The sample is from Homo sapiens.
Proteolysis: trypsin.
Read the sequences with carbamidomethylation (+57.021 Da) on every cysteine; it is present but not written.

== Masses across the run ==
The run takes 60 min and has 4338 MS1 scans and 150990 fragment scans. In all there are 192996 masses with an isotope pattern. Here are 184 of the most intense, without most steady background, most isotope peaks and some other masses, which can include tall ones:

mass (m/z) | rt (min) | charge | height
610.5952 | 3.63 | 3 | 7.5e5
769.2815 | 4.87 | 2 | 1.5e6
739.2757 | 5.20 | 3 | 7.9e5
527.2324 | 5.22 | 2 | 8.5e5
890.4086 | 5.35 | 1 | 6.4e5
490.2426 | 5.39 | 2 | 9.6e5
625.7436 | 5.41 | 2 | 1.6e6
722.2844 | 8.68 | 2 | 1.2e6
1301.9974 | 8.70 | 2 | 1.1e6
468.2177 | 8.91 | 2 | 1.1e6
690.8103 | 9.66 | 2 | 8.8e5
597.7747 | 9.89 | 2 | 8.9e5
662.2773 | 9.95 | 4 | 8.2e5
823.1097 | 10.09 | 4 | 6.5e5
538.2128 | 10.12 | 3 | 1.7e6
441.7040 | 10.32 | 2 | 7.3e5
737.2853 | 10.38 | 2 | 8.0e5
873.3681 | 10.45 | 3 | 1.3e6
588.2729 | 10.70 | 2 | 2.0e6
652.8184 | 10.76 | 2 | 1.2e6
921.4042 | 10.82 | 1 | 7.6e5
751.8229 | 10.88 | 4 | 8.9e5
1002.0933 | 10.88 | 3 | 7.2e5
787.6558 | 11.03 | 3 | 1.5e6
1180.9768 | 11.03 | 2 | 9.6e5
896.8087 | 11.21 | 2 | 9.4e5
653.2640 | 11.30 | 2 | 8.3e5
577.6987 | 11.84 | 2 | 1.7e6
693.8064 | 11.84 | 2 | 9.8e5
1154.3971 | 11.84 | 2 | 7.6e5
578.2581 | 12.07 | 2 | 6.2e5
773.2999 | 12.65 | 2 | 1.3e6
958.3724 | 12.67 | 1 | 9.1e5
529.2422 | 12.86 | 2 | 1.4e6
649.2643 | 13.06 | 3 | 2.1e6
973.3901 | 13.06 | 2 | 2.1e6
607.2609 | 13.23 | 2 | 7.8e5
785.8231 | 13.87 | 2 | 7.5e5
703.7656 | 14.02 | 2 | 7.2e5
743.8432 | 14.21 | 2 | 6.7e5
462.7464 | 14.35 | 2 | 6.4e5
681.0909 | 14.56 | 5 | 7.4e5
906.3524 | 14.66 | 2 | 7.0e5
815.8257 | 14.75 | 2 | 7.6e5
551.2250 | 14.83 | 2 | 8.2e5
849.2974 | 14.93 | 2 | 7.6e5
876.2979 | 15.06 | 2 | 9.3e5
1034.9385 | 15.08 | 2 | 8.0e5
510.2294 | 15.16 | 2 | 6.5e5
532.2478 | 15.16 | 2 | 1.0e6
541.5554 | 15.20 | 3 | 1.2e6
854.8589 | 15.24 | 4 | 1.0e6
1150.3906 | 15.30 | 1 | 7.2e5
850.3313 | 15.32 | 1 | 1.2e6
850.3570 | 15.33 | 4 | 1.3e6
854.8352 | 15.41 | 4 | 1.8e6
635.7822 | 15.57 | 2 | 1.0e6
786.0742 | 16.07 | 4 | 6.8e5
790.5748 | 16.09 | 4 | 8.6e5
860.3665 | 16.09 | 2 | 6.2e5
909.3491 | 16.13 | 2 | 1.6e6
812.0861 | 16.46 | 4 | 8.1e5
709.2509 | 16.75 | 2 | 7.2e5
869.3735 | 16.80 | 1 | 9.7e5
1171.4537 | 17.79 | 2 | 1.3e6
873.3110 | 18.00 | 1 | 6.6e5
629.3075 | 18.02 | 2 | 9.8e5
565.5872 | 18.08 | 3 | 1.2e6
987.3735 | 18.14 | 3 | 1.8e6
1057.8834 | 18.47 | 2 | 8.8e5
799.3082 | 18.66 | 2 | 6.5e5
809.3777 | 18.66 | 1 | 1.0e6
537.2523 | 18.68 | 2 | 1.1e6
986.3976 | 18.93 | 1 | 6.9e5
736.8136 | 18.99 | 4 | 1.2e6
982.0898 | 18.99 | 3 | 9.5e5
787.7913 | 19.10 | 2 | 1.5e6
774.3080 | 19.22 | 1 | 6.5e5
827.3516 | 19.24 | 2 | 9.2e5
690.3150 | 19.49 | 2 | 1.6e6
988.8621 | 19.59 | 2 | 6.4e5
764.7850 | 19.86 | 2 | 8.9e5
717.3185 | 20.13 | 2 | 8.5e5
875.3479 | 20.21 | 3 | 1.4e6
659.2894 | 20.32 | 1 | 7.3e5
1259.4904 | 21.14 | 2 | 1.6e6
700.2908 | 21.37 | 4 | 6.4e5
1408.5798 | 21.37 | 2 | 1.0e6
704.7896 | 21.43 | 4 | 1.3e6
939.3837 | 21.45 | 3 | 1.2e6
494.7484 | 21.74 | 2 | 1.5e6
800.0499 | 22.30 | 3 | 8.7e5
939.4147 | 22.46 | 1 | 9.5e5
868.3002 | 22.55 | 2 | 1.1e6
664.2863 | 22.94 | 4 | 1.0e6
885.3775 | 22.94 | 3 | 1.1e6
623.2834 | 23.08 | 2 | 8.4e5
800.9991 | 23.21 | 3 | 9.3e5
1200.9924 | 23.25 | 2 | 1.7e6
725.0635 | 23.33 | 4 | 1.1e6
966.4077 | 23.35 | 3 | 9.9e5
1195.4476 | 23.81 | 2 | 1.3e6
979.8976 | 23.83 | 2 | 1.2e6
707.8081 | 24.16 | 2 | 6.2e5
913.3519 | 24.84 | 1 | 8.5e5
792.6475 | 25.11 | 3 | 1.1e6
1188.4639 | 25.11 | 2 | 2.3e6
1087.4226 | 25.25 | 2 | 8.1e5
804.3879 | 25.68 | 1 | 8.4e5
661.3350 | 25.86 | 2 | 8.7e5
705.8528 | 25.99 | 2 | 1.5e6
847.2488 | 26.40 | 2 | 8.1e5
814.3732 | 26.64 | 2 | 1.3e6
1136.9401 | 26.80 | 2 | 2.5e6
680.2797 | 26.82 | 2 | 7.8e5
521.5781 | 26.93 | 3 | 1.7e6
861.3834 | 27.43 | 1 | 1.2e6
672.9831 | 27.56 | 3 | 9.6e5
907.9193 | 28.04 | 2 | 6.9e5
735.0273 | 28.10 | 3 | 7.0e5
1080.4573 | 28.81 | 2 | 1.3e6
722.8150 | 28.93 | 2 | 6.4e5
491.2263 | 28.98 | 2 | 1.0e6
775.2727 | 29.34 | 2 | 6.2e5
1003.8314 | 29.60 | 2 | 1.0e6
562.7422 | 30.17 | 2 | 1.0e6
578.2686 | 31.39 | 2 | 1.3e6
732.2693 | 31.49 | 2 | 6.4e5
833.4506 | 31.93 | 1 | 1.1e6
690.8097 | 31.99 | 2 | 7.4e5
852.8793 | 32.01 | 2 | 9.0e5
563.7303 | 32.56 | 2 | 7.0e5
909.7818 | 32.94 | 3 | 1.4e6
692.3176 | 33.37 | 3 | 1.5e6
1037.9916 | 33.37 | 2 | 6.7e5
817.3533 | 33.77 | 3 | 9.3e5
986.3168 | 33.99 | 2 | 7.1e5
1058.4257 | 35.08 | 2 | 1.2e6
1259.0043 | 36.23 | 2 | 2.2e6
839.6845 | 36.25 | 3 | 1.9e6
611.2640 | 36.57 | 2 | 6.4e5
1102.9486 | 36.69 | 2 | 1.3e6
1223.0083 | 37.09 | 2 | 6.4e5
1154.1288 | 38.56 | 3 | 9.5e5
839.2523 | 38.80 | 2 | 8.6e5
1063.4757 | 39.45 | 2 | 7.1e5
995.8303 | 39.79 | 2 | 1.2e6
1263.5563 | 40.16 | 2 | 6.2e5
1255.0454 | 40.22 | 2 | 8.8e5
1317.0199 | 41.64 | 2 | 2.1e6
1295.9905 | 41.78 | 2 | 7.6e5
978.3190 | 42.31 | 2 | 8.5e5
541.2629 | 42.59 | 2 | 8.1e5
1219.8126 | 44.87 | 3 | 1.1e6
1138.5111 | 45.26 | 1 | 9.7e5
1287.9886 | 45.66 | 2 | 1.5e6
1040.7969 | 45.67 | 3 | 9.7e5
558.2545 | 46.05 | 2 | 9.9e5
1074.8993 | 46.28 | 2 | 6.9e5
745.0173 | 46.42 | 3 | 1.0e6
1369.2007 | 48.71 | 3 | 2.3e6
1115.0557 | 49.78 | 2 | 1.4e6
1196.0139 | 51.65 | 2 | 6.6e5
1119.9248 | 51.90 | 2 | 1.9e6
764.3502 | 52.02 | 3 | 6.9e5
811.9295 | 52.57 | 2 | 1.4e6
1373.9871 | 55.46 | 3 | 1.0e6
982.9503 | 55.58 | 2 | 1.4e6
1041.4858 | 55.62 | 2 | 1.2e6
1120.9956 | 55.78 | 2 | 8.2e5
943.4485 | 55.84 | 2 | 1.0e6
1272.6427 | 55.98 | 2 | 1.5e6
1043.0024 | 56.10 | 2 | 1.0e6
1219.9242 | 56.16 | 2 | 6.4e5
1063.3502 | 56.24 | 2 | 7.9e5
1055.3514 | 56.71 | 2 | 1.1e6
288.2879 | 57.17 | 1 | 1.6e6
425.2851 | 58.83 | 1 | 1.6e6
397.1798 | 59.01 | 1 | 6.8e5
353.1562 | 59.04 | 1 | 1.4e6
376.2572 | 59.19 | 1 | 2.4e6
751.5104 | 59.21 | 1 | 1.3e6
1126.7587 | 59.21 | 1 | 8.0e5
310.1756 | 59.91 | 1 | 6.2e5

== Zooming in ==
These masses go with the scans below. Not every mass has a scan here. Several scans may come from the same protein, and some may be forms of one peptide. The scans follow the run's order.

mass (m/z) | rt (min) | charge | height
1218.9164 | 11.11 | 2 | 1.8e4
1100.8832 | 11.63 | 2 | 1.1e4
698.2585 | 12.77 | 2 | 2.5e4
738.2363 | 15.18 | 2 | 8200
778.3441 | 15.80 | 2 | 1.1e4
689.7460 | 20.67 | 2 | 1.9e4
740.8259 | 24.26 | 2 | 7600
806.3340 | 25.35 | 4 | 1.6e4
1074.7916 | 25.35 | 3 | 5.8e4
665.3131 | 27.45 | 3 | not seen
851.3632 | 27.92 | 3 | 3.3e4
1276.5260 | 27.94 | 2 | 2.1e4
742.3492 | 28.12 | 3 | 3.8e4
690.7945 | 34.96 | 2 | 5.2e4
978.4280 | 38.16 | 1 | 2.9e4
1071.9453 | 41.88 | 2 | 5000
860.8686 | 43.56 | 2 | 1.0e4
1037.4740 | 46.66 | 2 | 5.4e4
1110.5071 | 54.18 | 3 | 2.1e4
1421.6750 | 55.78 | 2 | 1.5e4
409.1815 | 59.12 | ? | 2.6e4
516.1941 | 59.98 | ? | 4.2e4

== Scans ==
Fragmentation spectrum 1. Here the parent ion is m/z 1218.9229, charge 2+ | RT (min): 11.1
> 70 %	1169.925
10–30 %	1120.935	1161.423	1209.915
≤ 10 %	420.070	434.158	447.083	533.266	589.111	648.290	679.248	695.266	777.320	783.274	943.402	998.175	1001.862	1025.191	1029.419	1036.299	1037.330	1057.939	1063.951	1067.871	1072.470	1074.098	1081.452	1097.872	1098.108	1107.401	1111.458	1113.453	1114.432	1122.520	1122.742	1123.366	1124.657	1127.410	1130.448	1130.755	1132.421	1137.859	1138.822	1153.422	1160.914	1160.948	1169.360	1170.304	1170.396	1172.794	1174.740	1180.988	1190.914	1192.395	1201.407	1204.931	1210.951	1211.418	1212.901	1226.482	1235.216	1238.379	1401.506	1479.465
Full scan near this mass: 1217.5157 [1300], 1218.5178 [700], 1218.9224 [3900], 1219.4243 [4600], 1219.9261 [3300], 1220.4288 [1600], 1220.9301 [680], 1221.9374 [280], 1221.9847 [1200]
Match: no reliable match

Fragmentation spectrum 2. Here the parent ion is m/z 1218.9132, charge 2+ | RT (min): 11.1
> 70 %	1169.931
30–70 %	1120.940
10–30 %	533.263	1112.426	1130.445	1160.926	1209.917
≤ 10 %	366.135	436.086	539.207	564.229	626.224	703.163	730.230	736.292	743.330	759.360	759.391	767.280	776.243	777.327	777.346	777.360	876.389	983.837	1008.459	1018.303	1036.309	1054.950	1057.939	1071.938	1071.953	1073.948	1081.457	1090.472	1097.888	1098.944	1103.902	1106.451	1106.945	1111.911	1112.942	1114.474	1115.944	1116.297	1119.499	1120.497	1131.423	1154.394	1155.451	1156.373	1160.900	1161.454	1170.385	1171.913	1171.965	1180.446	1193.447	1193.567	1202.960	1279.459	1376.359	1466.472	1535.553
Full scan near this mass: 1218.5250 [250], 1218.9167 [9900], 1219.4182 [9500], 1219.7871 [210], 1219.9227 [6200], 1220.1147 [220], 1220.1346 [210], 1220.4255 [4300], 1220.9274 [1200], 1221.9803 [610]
Match: RQS(ph)SSS(ph)AGDS(ph)DGEREDSAAER
Probability: 20%
Alternative assignments: RQSSS(ph)S(ph)AGDS(ph)DGEREDSAAER, probability 15%; RQSS(ph)SS(ph)AGDS(ph)DGEREDSAAER, probability 15%; RQS(ph)S(ph)SSAGDS(ph)DGEREDSAAER, probability 5%
The peaks do not settle the modification site.
Peak assignments, taking the likeliest candidate: 533.263 is y5, 539.207 is b4, 626.224 is b5, 777.346 is y7, 1018.303 is b9-18, 1036.309 is b9, 1119.499 is y10, 1120.497 is y10 iso1, 1169.931 is precursor-98(2+), 1209.917 is precursor-18(2+)

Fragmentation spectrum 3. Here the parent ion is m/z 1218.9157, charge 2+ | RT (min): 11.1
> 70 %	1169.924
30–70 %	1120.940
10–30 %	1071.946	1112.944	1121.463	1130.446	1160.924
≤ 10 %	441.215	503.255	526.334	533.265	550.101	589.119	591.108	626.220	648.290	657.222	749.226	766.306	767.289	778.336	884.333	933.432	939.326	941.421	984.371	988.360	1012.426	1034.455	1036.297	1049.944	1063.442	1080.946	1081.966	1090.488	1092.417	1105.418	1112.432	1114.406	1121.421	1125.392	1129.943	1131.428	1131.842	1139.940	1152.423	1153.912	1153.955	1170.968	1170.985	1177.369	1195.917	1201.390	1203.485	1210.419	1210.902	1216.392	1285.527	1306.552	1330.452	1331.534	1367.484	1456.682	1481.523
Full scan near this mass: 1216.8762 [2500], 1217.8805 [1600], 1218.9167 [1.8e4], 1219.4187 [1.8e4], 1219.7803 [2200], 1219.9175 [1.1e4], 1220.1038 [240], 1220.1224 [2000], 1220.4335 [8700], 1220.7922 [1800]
Match: RQSS(ph)SS(ph)AGDS(ph)DGEREDSAAER
Probability: 25%
Alternative assignments: RQS(ph)SSS(ph)AGDS(ph)DGEREDSAAER, probability 20%; RQSSS(ph)S(ph)AGDS(ph)DGEREDSAAER, probability 20%; RQSS(ph)S(ph)SAGDS(ph)DGEREDSAAER, probability 10%
The peaks do not settle the modification site.
Peak assignments, taking the likeliest candidate: 441.215 is b4-98, 533.265 is y5, 626.220 is b5, 648.290 is y6, 933.432 is y8, 1036.297 is b9, 1131.842 is b20(2+), 1169.924 is precursor-98(2+), 1210.419 is precursor-17(2+)

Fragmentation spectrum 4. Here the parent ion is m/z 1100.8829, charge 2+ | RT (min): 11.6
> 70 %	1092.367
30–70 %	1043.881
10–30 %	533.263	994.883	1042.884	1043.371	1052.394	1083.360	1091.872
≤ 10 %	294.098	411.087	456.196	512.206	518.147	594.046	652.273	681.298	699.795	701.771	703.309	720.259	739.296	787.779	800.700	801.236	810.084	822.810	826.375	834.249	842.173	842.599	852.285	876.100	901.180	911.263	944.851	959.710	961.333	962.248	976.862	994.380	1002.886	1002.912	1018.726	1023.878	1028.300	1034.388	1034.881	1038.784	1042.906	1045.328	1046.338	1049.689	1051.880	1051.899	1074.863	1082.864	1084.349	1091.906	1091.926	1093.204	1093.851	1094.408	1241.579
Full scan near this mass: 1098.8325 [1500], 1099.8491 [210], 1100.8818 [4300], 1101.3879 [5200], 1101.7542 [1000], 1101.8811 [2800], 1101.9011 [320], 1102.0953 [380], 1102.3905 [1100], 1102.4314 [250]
Match: QS(ph)SSSAGDS(ph)DGEREDSAAER
Probability: 15%
Alternative assignments: QSS(ph)SSAGDS(ph)DGEREDSAAER, probability 15%; QSSSS(ph)AGDS(ph)DGEREDSAAER, probability 10%; QSSS(ph)SAGDS(ph)DGEREDSAAER, probability 10%
The peaks do not settle the modification site.
Peak assignments, taking the likeliest candidate: 533.263 is y5, 652.273 is y12-98(2+), 822.810 is y15(2+), 944.851 is y18-17(2+), 1051.899 is precursor-98(2+), 1091.872 is precursor-18(2+), 1092.367 is precursor-17(2+)

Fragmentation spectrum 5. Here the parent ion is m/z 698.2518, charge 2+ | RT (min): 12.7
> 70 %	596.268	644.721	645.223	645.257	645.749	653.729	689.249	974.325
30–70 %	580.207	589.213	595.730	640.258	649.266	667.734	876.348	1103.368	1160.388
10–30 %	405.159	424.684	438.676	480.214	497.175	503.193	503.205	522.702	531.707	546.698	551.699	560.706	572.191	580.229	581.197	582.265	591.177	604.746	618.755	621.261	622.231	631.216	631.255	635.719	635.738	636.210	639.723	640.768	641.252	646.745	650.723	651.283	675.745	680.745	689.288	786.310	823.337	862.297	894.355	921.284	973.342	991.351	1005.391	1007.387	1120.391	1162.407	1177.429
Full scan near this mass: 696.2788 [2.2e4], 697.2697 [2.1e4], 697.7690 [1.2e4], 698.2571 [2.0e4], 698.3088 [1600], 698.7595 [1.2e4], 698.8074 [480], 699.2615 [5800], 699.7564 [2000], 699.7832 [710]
Match: QASVHDS(ph)GEEGEA
Probability: 65%
Alternative assignments: QAS(ph)VHDSGEEGEA, probability 25%
The peaks do not settle the modification site.
Peak assignments, taking the likeliest candidate: 405.159 is y4, 551.699 is b10-18(2+), 560.706 is b10(2+), 580.207 is b11-18(2+), 589.213 is b11(2+), 604.746 is b12-98(2+), 621.261 is b6-17, 644.721 is b12-18(2+), 645.223 is b12-17(2+), 649.266 is precursor-98(2+), 653.729 is b12(2+), 689.249 is precursor-18(2+), 862.297 is b8, 973.342 is b9-18, 974.325 is b9-17, 991.351 is b9, 1103.368 is b10-17, 1120.391 is b10, 1160.388 is b11-17, 1177.429 is b11

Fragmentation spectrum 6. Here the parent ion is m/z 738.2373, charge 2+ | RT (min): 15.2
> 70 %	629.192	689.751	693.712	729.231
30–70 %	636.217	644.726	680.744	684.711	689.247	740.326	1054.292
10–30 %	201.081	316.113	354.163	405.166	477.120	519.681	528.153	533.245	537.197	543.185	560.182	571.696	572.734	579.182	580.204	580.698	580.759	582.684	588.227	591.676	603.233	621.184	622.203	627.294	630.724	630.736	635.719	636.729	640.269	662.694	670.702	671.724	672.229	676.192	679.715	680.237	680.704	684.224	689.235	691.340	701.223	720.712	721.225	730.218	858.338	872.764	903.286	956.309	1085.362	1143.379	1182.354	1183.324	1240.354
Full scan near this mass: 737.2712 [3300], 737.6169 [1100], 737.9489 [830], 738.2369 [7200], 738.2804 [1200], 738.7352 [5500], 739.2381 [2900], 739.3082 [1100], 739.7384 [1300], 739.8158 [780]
Match: QAS(ph)VHDS(ph)GEEGEA
Probability: 90%
Peak assignments: 316.113 is GEE internal, 405.166 is y4, 580.204 is b11-98(2+), 591.676 is b10-18(2+), 603.233 is b5, 629.192 is b11(2+), 644.726 is b12-98(2+), 684.711 is b12-18(2+), 689.247 is precursor-98(2+), 693.712 is b12(2+), 701.223 is b6-17, 729.231 is precursor-18(2+), 1054.292 is b9-17, 1182.354 is b10-18, 1183.324 is b10-17, 1240.354 is b11-17

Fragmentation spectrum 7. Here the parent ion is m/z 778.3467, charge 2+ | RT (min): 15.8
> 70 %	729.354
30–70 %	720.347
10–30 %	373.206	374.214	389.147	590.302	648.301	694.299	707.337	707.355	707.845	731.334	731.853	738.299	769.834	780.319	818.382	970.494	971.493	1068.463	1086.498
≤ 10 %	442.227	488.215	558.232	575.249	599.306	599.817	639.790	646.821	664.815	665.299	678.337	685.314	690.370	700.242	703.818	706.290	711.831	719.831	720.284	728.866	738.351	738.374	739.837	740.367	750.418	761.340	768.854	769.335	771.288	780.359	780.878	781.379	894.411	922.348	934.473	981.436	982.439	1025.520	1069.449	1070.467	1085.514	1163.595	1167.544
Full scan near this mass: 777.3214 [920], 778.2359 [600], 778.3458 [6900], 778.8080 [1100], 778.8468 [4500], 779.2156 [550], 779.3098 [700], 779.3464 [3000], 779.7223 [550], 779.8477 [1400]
Match: no confident match

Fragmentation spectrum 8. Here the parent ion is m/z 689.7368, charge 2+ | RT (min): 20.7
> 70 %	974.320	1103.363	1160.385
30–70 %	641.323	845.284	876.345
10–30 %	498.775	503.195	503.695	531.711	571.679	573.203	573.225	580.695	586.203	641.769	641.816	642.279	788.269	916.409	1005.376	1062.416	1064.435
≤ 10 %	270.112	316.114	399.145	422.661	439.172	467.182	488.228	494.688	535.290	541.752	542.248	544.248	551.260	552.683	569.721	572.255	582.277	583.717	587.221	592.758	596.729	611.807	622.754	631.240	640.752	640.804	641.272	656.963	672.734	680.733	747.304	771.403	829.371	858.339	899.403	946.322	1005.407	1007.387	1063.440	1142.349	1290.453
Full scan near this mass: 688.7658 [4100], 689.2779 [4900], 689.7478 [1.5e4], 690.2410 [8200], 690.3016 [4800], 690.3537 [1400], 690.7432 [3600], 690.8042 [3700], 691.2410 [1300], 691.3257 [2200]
Match: (pyro)-QAS(ph)VHDSGEEGEA
Probability: 95%
Peak assignments: 316.114 is GEE internal, 488.228 is b5-98, 503.195 is b10-98(2+), 531.711 is b11-98(2+), 580.695 is b11(2+), 586.203 is b5, 640.752 is precursor-98(2+), 680.733 is precursor-18(2+), 747.304 is b8-98, 788.269 is b7, 845.284 is b8, 876.345 is b9-98, 946.322 is a9, 974.320 is b9, 1005.376 is b10-98, 1062.416 is b11-98, 1103.363 is b10, 1160.385 is b11

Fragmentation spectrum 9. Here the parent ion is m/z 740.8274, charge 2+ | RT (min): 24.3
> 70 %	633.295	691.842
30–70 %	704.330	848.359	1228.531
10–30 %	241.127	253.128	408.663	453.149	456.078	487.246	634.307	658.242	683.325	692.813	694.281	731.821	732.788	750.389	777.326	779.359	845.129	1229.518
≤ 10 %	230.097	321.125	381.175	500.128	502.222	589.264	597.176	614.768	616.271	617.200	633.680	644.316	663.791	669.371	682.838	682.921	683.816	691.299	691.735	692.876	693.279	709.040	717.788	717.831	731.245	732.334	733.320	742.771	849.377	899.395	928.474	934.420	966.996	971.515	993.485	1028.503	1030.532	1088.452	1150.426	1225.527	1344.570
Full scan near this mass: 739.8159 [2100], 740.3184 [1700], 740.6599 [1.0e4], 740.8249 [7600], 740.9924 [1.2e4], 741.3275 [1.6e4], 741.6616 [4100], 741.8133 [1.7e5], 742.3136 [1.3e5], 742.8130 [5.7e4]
Match: RES(ph)GPGIAPGPEPH
Probability: 60%
Peak assignments: 253.128 is y2, 381.175 is PGPE internal, 453.149 is b3, 614.768 is b12(2+), 633.295 is y6, 691.842 is precursor-98(2+), 704.330 is y7, 731.821 is precursor-18(2+), 750.389 is b8-98, 777.326 is b7, 848.359 is b8, 1028.503 is y11, 1228.531 is b12

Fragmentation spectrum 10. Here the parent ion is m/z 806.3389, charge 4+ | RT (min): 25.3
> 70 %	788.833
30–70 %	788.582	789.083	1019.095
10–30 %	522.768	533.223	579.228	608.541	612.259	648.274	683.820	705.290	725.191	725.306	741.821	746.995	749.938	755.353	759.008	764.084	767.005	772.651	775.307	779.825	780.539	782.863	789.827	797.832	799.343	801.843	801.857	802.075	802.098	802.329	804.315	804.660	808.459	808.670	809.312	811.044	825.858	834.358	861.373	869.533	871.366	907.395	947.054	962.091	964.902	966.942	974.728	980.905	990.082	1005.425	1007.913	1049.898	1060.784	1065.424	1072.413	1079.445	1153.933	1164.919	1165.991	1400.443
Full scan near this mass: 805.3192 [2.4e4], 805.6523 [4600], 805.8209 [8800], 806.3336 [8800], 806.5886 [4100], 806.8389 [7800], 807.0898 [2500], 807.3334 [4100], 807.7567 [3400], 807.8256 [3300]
Match: APSEEELHGDQTDFGQGSQS(ph)PQKQEEQR
Probability: 50%
Alternative assignments: APSEEELHGDQTDFGQGS(ph)QSPQKQEEQR, probability 10%
The peaks do not settle the modification site.
Peak assignments, taking the likeliest candidate: 533.223 is b10(2+), 705.290 is b13(2+), 788.582 is y27(4+), 788.833 is y27(4+) iso1, 789.083 is y27(4+) iso2, 801.843 is precursor-18(4+), 802.098 is precursor-17(4+), 871.366 is b16(2+), 907.395 is y15(2+), 964.902 is y16(2+), 1065.424 is b10, 1079.445 is y18(2+)

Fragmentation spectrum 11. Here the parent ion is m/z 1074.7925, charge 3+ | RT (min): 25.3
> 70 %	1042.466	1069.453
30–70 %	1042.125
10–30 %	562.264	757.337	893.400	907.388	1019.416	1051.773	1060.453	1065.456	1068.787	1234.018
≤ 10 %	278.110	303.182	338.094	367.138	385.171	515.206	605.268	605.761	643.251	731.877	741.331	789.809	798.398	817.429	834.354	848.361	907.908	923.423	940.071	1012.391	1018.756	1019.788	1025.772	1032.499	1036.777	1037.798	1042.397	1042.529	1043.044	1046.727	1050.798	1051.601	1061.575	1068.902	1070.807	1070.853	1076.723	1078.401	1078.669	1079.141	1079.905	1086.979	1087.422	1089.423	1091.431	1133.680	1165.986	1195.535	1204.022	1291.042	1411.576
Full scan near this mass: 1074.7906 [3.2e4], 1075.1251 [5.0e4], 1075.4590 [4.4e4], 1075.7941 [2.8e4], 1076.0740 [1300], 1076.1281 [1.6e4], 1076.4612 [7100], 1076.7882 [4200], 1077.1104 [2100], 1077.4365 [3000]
Match: APSEEELHGDQTDFGQGSQS(ph)PQKQEEQR
Probability: 85%
Alternative assignments: APSEEELHGDQTDFGQGS(ph)QSPQKQEEQR, probability 5%
The peaks do not settle the modification site.
Peak assignments, taking the likeliest candidate: 303.182 is y2, 385.171 is b4, 605.268 is y9(2+), 643.251 is b6, 741.331 is y12(2+), 817.429 is y6, 893.400 is b8, 907.388 is y15(2+), 1042.125 is precursor-98(3+), 1042.466 is precursor-98(3+) iso1, 1042.529 is y8, 1065.456 is b10, 1068.787 is precursor-18(3+), 1234.018 is y21(2+)

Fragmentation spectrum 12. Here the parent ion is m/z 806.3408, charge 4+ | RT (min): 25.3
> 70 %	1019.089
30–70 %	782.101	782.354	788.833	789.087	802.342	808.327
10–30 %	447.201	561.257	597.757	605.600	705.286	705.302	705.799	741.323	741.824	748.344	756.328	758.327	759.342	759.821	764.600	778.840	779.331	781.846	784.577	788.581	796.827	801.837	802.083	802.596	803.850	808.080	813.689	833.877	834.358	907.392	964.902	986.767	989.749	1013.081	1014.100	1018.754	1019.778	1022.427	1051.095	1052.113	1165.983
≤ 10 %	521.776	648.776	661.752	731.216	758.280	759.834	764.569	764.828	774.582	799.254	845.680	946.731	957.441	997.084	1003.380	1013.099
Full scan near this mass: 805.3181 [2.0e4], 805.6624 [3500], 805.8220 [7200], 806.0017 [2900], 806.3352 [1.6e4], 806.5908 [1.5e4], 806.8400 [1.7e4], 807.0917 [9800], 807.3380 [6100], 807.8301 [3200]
Match: APSEEELHGDQTDFGQGSQS(ph)PQKQEEQR
Probability: 70%
Alternative assignments: APSEEELHGDQTDFGQGS(ph)QSPQKQEEQR, probability 15%
The peaks do not settle the modification site.
Peak assignments, taking the likeliest candidate: 447.201 is b8(2+), 521.776 is y8(2+), 561.257 is y4, 705.302 is b13(2+), 705.799 is b13(2+) iso1, 741.323 is y12(2+), 741.824 is y12(2+) iso1, 756.328 is b7, 758.327 is y19(3+), 778.840 is b14(2+), 781.846 is precursor-98(4+), 782.101 is precursor-98(4+) iso1, 782.354 is precursor-98(4+) iso2, 788.581 is y27(4+), 788.833 is y27(4+) iso1, 789.087 is y27(4+) iso2, 796.827 is y13-17(2+), 801.837 is precursor-18(4+), 802.083 is precursor-17(4+), 833.877 is y14(2+), 907.392 is y15(2+), 946.731 is y24(3+), 964.902 is y16(2+), 989.749 is y25(3+), 1018.754 is y26(3+), 1019.089 is y26(3+) iso1, 1051.095 is y27(3+)

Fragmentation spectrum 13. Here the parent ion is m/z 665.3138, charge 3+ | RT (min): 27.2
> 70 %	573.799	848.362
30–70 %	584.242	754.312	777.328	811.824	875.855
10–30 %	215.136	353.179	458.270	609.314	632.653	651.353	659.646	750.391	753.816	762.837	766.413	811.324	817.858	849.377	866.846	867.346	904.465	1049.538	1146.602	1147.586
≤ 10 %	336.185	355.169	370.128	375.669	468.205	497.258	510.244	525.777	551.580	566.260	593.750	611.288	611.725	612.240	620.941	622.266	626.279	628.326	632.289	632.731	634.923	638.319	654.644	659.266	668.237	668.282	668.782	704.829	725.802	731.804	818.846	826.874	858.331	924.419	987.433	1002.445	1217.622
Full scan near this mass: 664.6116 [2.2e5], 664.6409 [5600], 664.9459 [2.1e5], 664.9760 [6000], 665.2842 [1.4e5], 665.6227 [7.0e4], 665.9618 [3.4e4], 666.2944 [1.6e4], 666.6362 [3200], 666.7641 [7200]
Match: RES(ph)GPGIAPGPEPHGLTNK
Probability: 90%
Peak assignments: 215.136 is LT internal, 355.169 is b3-98, 566.260 is b6-98, 573.799 is y11(2+), 609.314 is y12(2+), 632.653 is precursor-98(3+), 651.353 is y6-18, 659.646 is precursor-17(3+), 750.391 is b8-98, 766.413 is y7, 777.328 is b7, 848.362 is b8, 904.465 is b10-98, 924.419 is b18(2+), 1002.445 is b10, 1049.538 is y10, 1146.602 is y11, 1217.622 is y12

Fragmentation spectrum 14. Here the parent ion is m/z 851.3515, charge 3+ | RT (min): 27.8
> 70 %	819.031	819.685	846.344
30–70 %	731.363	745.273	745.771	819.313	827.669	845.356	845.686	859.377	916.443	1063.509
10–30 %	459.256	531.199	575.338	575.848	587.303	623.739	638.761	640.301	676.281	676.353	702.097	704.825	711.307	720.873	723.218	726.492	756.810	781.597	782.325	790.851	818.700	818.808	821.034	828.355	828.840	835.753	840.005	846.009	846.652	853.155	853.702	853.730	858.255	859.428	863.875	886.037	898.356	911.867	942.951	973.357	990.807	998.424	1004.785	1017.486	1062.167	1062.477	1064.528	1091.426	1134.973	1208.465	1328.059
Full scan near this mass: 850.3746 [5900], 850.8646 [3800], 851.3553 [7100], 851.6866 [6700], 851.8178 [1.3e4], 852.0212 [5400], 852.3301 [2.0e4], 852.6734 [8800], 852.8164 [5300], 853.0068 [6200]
Match: APS(ph)EEELHGDQTDFGQGSQSPQK
Probability: 85%
Peak assignments: 459.256 is y4, 640.301 is y12(2+), 723.218 is b6, 731.363 is y7, 745.273 is b13(2+), 745.771 is b13(2+) iso1, 818.700 is precursor-98(3+), 818.808 is b14(2+), 827.669 is y22(3+), 845.356 is precursor-18(3+), 845.686 is precursor-17(3+), 859.428 is y8, 916.443 is y9, 973.357 is b8, 998.424 is b19-98(2+), 1063.509 is y10

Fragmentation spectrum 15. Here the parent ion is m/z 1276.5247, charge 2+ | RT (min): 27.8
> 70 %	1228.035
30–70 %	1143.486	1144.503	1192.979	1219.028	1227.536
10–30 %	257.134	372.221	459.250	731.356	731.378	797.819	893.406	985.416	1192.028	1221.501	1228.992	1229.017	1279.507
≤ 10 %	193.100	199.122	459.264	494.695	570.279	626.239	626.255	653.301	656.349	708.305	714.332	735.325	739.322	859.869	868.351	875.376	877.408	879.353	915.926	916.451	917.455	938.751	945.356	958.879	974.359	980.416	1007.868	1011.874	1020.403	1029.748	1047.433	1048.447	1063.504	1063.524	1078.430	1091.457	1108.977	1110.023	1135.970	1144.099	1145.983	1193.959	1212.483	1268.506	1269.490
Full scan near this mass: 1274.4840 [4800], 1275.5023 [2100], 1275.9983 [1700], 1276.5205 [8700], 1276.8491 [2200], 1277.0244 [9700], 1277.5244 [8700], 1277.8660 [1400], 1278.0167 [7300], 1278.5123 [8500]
The same neutral mass as scan 14, at another charge and at about the same time. A modification may sit on another residue here, which would move the fragments between the two sites. Shared peaks include that scan's y4, y7, y9 and y10.
Match: APSEEELHGDQT(ph)DFGQGSQSPQK
Probability: 85%
Peak assignments: 372.221 is y3, 459.250 is y4, 570.279 is y5-17, 656.349 is y6-18, 714.332 is y7-17, 731.378 is y7, 735.325 is y13-18(2+), 875.376 is b8-18, 893.406 is b8, 916.451 is y9, 917.455 is y9 iso1, 974.359 is b18-18(2+), 1047.433 is b10-18, 1063.524 is y10, 1143.486 is y21-98(2+), 1192.028 is y22-98(2+), 1227.536 is precursor-98(2+)

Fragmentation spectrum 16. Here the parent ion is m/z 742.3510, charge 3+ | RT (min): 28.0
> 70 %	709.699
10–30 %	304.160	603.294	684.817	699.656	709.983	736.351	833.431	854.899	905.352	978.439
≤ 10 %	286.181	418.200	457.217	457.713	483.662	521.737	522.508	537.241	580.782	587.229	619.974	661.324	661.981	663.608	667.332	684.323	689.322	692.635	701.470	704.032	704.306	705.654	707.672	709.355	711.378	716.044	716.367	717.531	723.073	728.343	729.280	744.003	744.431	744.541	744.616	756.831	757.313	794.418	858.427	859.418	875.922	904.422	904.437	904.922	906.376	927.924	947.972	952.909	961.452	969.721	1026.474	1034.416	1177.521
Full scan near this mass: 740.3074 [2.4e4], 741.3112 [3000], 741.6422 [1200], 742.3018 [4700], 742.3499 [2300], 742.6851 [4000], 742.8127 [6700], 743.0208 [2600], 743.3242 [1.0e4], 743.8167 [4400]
Match: none found

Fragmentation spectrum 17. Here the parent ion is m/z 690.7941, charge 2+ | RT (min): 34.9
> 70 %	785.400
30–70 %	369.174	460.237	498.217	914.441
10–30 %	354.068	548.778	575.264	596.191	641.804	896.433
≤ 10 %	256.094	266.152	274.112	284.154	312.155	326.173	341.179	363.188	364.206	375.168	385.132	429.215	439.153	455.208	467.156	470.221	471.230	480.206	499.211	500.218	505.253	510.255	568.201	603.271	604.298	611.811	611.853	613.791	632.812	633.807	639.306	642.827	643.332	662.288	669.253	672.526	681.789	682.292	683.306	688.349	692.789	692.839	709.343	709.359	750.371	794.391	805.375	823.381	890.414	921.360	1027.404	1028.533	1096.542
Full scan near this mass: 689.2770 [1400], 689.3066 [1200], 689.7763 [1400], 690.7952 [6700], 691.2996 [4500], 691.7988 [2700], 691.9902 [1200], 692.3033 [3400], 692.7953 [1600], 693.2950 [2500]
Match: GES(ph)IEPLDPSEK
Probability: 99%
Peak assignments: 256.094 is b3-98, 354.068 is b3, 363.188 is y3, 369.174 is b4-98, 460.237 is y4, 467.156 is b4, 498.217 is b5-98, 510.255 is PLDPS internal, 548.778 is y10-98(2+), 568.201 is a5, 575.264 is y5, 596.191 is b5, 641.804 is precursor-98(2+), 662.288 is y11(2+), 681.789 is precursor-18(2+), 682.292 is precursor-17(2+), 688.349 is y6, 785.400 is y7, 823.381 is b8-98, 896.433 is y8-18, 914.441 is y8, 921.360 is b8, 1096.542 is y10-98

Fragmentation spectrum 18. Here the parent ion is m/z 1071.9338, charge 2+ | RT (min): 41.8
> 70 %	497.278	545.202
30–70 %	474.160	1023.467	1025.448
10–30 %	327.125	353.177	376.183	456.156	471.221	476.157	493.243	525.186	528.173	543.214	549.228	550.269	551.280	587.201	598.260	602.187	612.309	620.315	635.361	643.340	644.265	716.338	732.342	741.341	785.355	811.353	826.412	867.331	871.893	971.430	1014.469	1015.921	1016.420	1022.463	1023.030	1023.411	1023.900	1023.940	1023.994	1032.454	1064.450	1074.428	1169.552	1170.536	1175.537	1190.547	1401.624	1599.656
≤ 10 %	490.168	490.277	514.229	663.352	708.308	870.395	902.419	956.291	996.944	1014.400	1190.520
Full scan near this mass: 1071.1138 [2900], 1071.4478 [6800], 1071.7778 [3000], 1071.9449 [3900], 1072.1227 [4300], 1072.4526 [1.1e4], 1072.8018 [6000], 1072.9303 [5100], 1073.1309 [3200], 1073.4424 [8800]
Match: (ac)-MENGAVYS(ph)PTTEEDPGPAR
Probability: 98%
Peak assignments: 456.156 is b4-18, 474.160 is b4, 497.278 is y5, 528.173 is b5-17, 545.202 is b5, 612.309 is y6, 644.265 is b6, 741.341 is y7, 870.395 is y8, 871.893 is y17-98(2+), 971.430 is y9, 1074.428 is b10-98, 1169.552 is y11, 1401.624 is y13-98

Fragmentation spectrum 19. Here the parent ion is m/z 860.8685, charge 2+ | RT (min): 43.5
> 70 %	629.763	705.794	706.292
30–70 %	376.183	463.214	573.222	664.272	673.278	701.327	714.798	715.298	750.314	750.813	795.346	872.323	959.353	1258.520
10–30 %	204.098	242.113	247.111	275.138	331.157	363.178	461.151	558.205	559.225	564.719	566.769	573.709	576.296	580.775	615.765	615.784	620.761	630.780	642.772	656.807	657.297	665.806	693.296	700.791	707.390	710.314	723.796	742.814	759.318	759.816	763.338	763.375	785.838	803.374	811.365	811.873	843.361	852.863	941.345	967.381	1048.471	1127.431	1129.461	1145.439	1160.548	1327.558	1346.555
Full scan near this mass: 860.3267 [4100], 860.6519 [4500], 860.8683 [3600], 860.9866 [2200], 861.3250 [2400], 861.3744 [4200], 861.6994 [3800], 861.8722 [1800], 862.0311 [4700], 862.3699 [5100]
Match: VGS(ph)HPEGGASWLSTAAN
Probability: 99%
Peak assignments: 204.098 is y2, 275.138 is y3, 363.178 is b4-98, 376.183 is y4, 461.151 is b4, 463.214 is y5, 558.205 is b5, 573.222 is b11(2+), 576.296 is y6, 580.775 is b12-98(2+), 620.761 is b12-18(2+), 629.763 is b12(2+), 664.272 is b13-18(2+), 673.278 is b13(2+), 714.798 is b14-18(2+), 715.298 is b14-18(2+) iso1, 723.796 is b14(2+), 750.314 is b15-18(2+), 759.318 is b15(2+), 785.838 is b16-18(2+), 811.873 is precursor-98(2+), 872.323 is b9, 941.345 is b10-18, 959.353 is b10, 1127.431 is b11-18, 1145.439 is b11, 1160.548 is b12-98, 1258.520 is b12, 1327.558 is b13-18

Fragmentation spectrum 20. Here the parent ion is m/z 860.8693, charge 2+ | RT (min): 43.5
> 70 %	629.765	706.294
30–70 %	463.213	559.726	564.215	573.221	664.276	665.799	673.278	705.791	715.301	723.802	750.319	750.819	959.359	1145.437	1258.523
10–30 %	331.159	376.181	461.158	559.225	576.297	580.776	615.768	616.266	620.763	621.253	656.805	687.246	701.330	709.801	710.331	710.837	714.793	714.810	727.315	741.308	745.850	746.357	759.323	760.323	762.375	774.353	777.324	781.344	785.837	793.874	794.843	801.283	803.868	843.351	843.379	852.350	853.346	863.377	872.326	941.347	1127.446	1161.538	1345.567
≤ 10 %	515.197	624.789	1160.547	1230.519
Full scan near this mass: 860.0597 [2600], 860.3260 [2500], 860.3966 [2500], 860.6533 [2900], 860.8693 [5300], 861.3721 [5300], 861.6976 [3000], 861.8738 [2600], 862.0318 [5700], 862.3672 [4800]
Same precursor as scan 19 and at about the same time. Shared peaks include scan 19's b12, b12(2+), b13(2+), b14(2+), b15(2+), y4, y5 and y6.
Match: VGS(ph)HPEGGASWLSTAAN
Probability: 99%
Peak assignments: 331.159 is STAA internal, 376.181 is y4, 461.158 is b4, 463.213 is y5, 564.215 is b11-18(2+), 573.221 is b11(2+), 576.297 is y6, 580.776 is b12-98(2+), 620.763 is b12-18(2+), 629.765 is b12(2+), 664.276 is b13-18(2+), 673.278 is b13(2+), 687.246 is b6, 710.331 is b15-98(2+), 714.793 is b14-18(2+), 723.802 is b14(2+), 745.850 is b16-98(2+), 746.357 is b16-98(2+) iso1, 750.319 is b15-18(2+), 750.819 is b15-18(2+) iso1, 759.323 is b15(2+), 762.375 is y7, 774.353 is b9-98, 785.837 is b16-18(2+), 794.843 is b16(2+), 801.283 is b8, 852.350 is precursor-17(2+), 872.326 is b9, 941.347 is b10-18, 959.359 is b10, 1145.437 is b11, 1160.547 is b12-98, 1230.519 is a12, 1258.523 is b12

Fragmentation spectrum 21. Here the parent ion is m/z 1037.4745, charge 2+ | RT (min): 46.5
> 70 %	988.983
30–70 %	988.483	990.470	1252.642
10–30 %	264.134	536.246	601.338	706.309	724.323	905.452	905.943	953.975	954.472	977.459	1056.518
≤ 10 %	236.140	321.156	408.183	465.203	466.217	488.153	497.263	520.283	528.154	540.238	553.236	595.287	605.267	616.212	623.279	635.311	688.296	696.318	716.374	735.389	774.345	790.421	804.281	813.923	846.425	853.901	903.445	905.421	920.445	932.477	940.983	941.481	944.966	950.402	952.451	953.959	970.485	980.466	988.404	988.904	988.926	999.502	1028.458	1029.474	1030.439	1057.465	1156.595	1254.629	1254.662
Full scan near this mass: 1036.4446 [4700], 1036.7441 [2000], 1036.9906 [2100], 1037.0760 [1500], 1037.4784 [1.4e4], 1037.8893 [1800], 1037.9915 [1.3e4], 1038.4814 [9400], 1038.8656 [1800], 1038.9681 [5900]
Match: S(ph)PPGSGASTPVGPWDQAVQR
Probability: 99%
Peak assignments: 264.134 is b3-98, 321.156 is b4-98, 408.183 is b5-98, 465.203 is b6-98, 488.153 is b5-18, 536.246 is b7-98, 601.338 is y5, 616.212 is b7-18, 623.279 is b8-98, 716.374 is y6, 724.323 is b9-98, 804.281 is b9-18, 905.452 is y18(2+), 920.445 is b11-98, 944.966 is y19-18(2+), 953.975 is y19(2+), 954.472 is y19(2+) iso1, 977.459 is b12-98, 988.483 is precursor-98(2+), 988.983 is precursor-98(2+) iso1, 999.502 is y8, 1028.458 is precursor-18(2+), 1056.518 is y9, 1252.642 is y11

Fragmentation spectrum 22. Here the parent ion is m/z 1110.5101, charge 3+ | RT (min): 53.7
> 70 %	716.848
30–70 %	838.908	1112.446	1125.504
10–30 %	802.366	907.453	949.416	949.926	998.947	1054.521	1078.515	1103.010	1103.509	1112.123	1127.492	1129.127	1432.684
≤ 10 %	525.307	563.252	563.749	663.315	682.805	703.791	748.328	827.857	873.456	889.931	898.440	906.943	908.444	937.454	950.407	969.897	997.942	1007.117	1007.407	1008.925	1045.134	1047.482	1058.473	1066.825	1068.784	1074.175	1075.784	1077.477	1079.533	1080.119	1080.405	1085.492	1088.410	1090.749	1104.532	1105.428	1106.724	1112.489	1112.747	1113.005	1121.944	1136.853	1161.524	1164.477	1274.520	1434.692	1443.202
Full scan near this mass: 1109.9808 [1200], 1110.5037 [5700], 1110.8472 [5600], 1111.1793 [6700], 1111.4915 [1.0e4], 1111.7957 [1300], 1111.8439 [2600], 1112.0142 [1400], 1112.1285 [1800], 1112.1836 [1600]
Match: VGGVS(ph)PEEHPAPEVSTPFPPLPPEPEGGGEEK
Probability: 30%
Alternative assignments: VGGVSPEEHPAPEVST(ph)PFPPLPPEPEGGGEEK, probability 15%; VGGVSPEEHPAPEVS(ph)TPFPPLPPEPEGGGEEK, probability 10%
The peaks do not settle the modification site.
Peak assignments, taking the likeliest candidate: 563.252 is y11(2+), 716.848 is y14(2+), 838.908 is y16(2+), 949.416 is b18(2+), 949.926 is b18(2+) iso1, 997.942 is b19(2+), 1058.473 is y30(3+), 1077.477 is y31(3+), 1103.010 is b21(2+), 1103.509 is b21(2+) iso1, 1125.504 is y11, 1432.684 is y14

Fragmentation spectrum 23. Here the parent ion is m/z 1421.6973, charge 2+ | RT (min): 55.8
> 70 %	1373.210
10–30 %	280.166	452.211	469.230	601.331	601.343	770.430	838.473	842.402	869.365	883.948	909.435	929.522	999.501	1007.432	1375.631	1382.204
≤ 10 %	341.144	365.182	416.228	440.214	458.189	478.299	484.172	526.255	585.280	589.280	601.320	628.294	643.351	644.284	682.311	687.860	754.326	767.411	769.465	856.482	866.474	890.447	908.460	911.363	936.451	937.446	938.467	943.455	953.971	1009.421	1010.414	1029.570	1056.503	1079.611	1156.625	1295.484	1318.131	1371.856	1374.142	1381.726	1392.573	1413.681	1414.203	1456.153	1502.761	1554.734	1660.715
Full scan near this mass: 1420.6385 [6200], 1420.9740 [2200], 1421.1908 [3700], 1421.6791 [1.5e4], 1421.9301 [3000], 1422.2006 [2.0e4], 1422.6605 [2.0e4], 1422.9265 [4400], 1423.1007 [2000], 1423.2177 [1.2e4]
Match: (ac)-ALVTVSRS(ph)PPGSGASTPVGPWDQAVQR
Probability: 45%
Peak assignments: 601.343 is y5, 769.465 is b7, 838.473 is b8-98, 908.460 is a8, 936.451 is b8, 953.971 is y19(2+), 999.501 is y8, 1056.503 is y9

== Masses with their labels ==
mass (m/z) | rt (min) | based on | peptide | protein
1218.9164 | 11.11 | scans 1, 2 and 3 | RQSS(ph)SS(ph)AGDS(ph)DGEREDSAAER (only a guess) | NAA38, if the peptide is right
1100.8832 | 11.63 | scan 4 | QS(ph)SSSAGDS(ph)DGEREDSAAER (only a guess) | NAA38, if the peptide is right
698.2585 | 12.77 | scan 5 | QASVHDS(ph)GEEGEA (site uncertain) | SSH3
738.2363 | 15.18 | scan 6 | QAS(ph)VHDS(ph)GEEGEA | SSH3
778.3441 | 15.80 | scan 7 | not assigned | -
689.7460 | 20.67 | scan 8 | (pyro)-QAS(ph)VHDSGEEGEA | SSH3
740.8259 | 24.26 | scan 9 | RES(ph)GPGIAPGPEPH (uncertain) | ERBB3, if the peptide is right
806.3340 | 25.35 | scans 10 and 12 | APSEEELHGDQTDFGQGSQS(ph)PQKQEEQR (site uncertain) | SSH3
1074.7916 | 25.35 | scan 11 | APSEEELHGDQTDFGQGSQS(ph)PQKQEEQR (site uncertain) | SSH3
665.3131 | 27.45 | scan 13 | RES(ph)GPGIAPGPEPHGLTNK | ERBB3
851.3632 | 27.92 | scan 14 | APS(ph)EEELHGDQTDFGQGSQSPQK | SSH3
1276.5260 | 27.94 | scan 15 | APSEEELHGDQT(ph)DFGQGSQSPQK | SSH3
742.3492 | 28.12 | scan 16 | not assigned | -
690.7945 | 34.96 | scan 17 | GES(ph)IEPLDPSEK | ERBB3
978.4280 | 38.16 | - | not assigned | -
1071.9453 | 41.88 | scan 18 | (ac)-MENGAVYS(ph)PTTEEDPGPAR | CMTM6
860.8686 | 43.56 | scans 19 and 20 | VGS(ph)HPEGGASWLSTAAN | ARMC1
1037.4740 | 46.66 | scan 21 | S(ph)PPGSGASTPVGPWDQAVQR | SSH3
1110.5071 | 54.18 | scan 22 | VGGVS(ph)PEEHPAPEVSTPFPPLPPEPEGGGEEK (only a guess) | SSH3, if the peptide is right
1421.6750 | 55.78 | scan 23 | (ac)-ALVTVSRS(ph)PPGSGASTPVGPWDQAVQR (only a guess) | SSH3, if the peptide is right
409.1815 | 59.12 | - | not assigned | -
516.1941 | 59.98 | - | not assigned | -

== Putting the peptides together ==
- Scans 5, 6, 8, 11, 12, 14, 15 and 21: 4 peptides of Protein phosphatase Slingshot homolog 3 (SSH3, Q8TE77). These scans cover residues 9-28, 68-95 and 647-659 of its 659 residues. Scans 10, 22 and 23 may belong here too.
- Scans 13 and 17: 2 peptides of Receptor tyrosine-protein kinase erbB-3 (ERBB3, P21860). These scans cover residues 684-695 and 980-998 of its 1342 residues. Scan 9 may belong here too.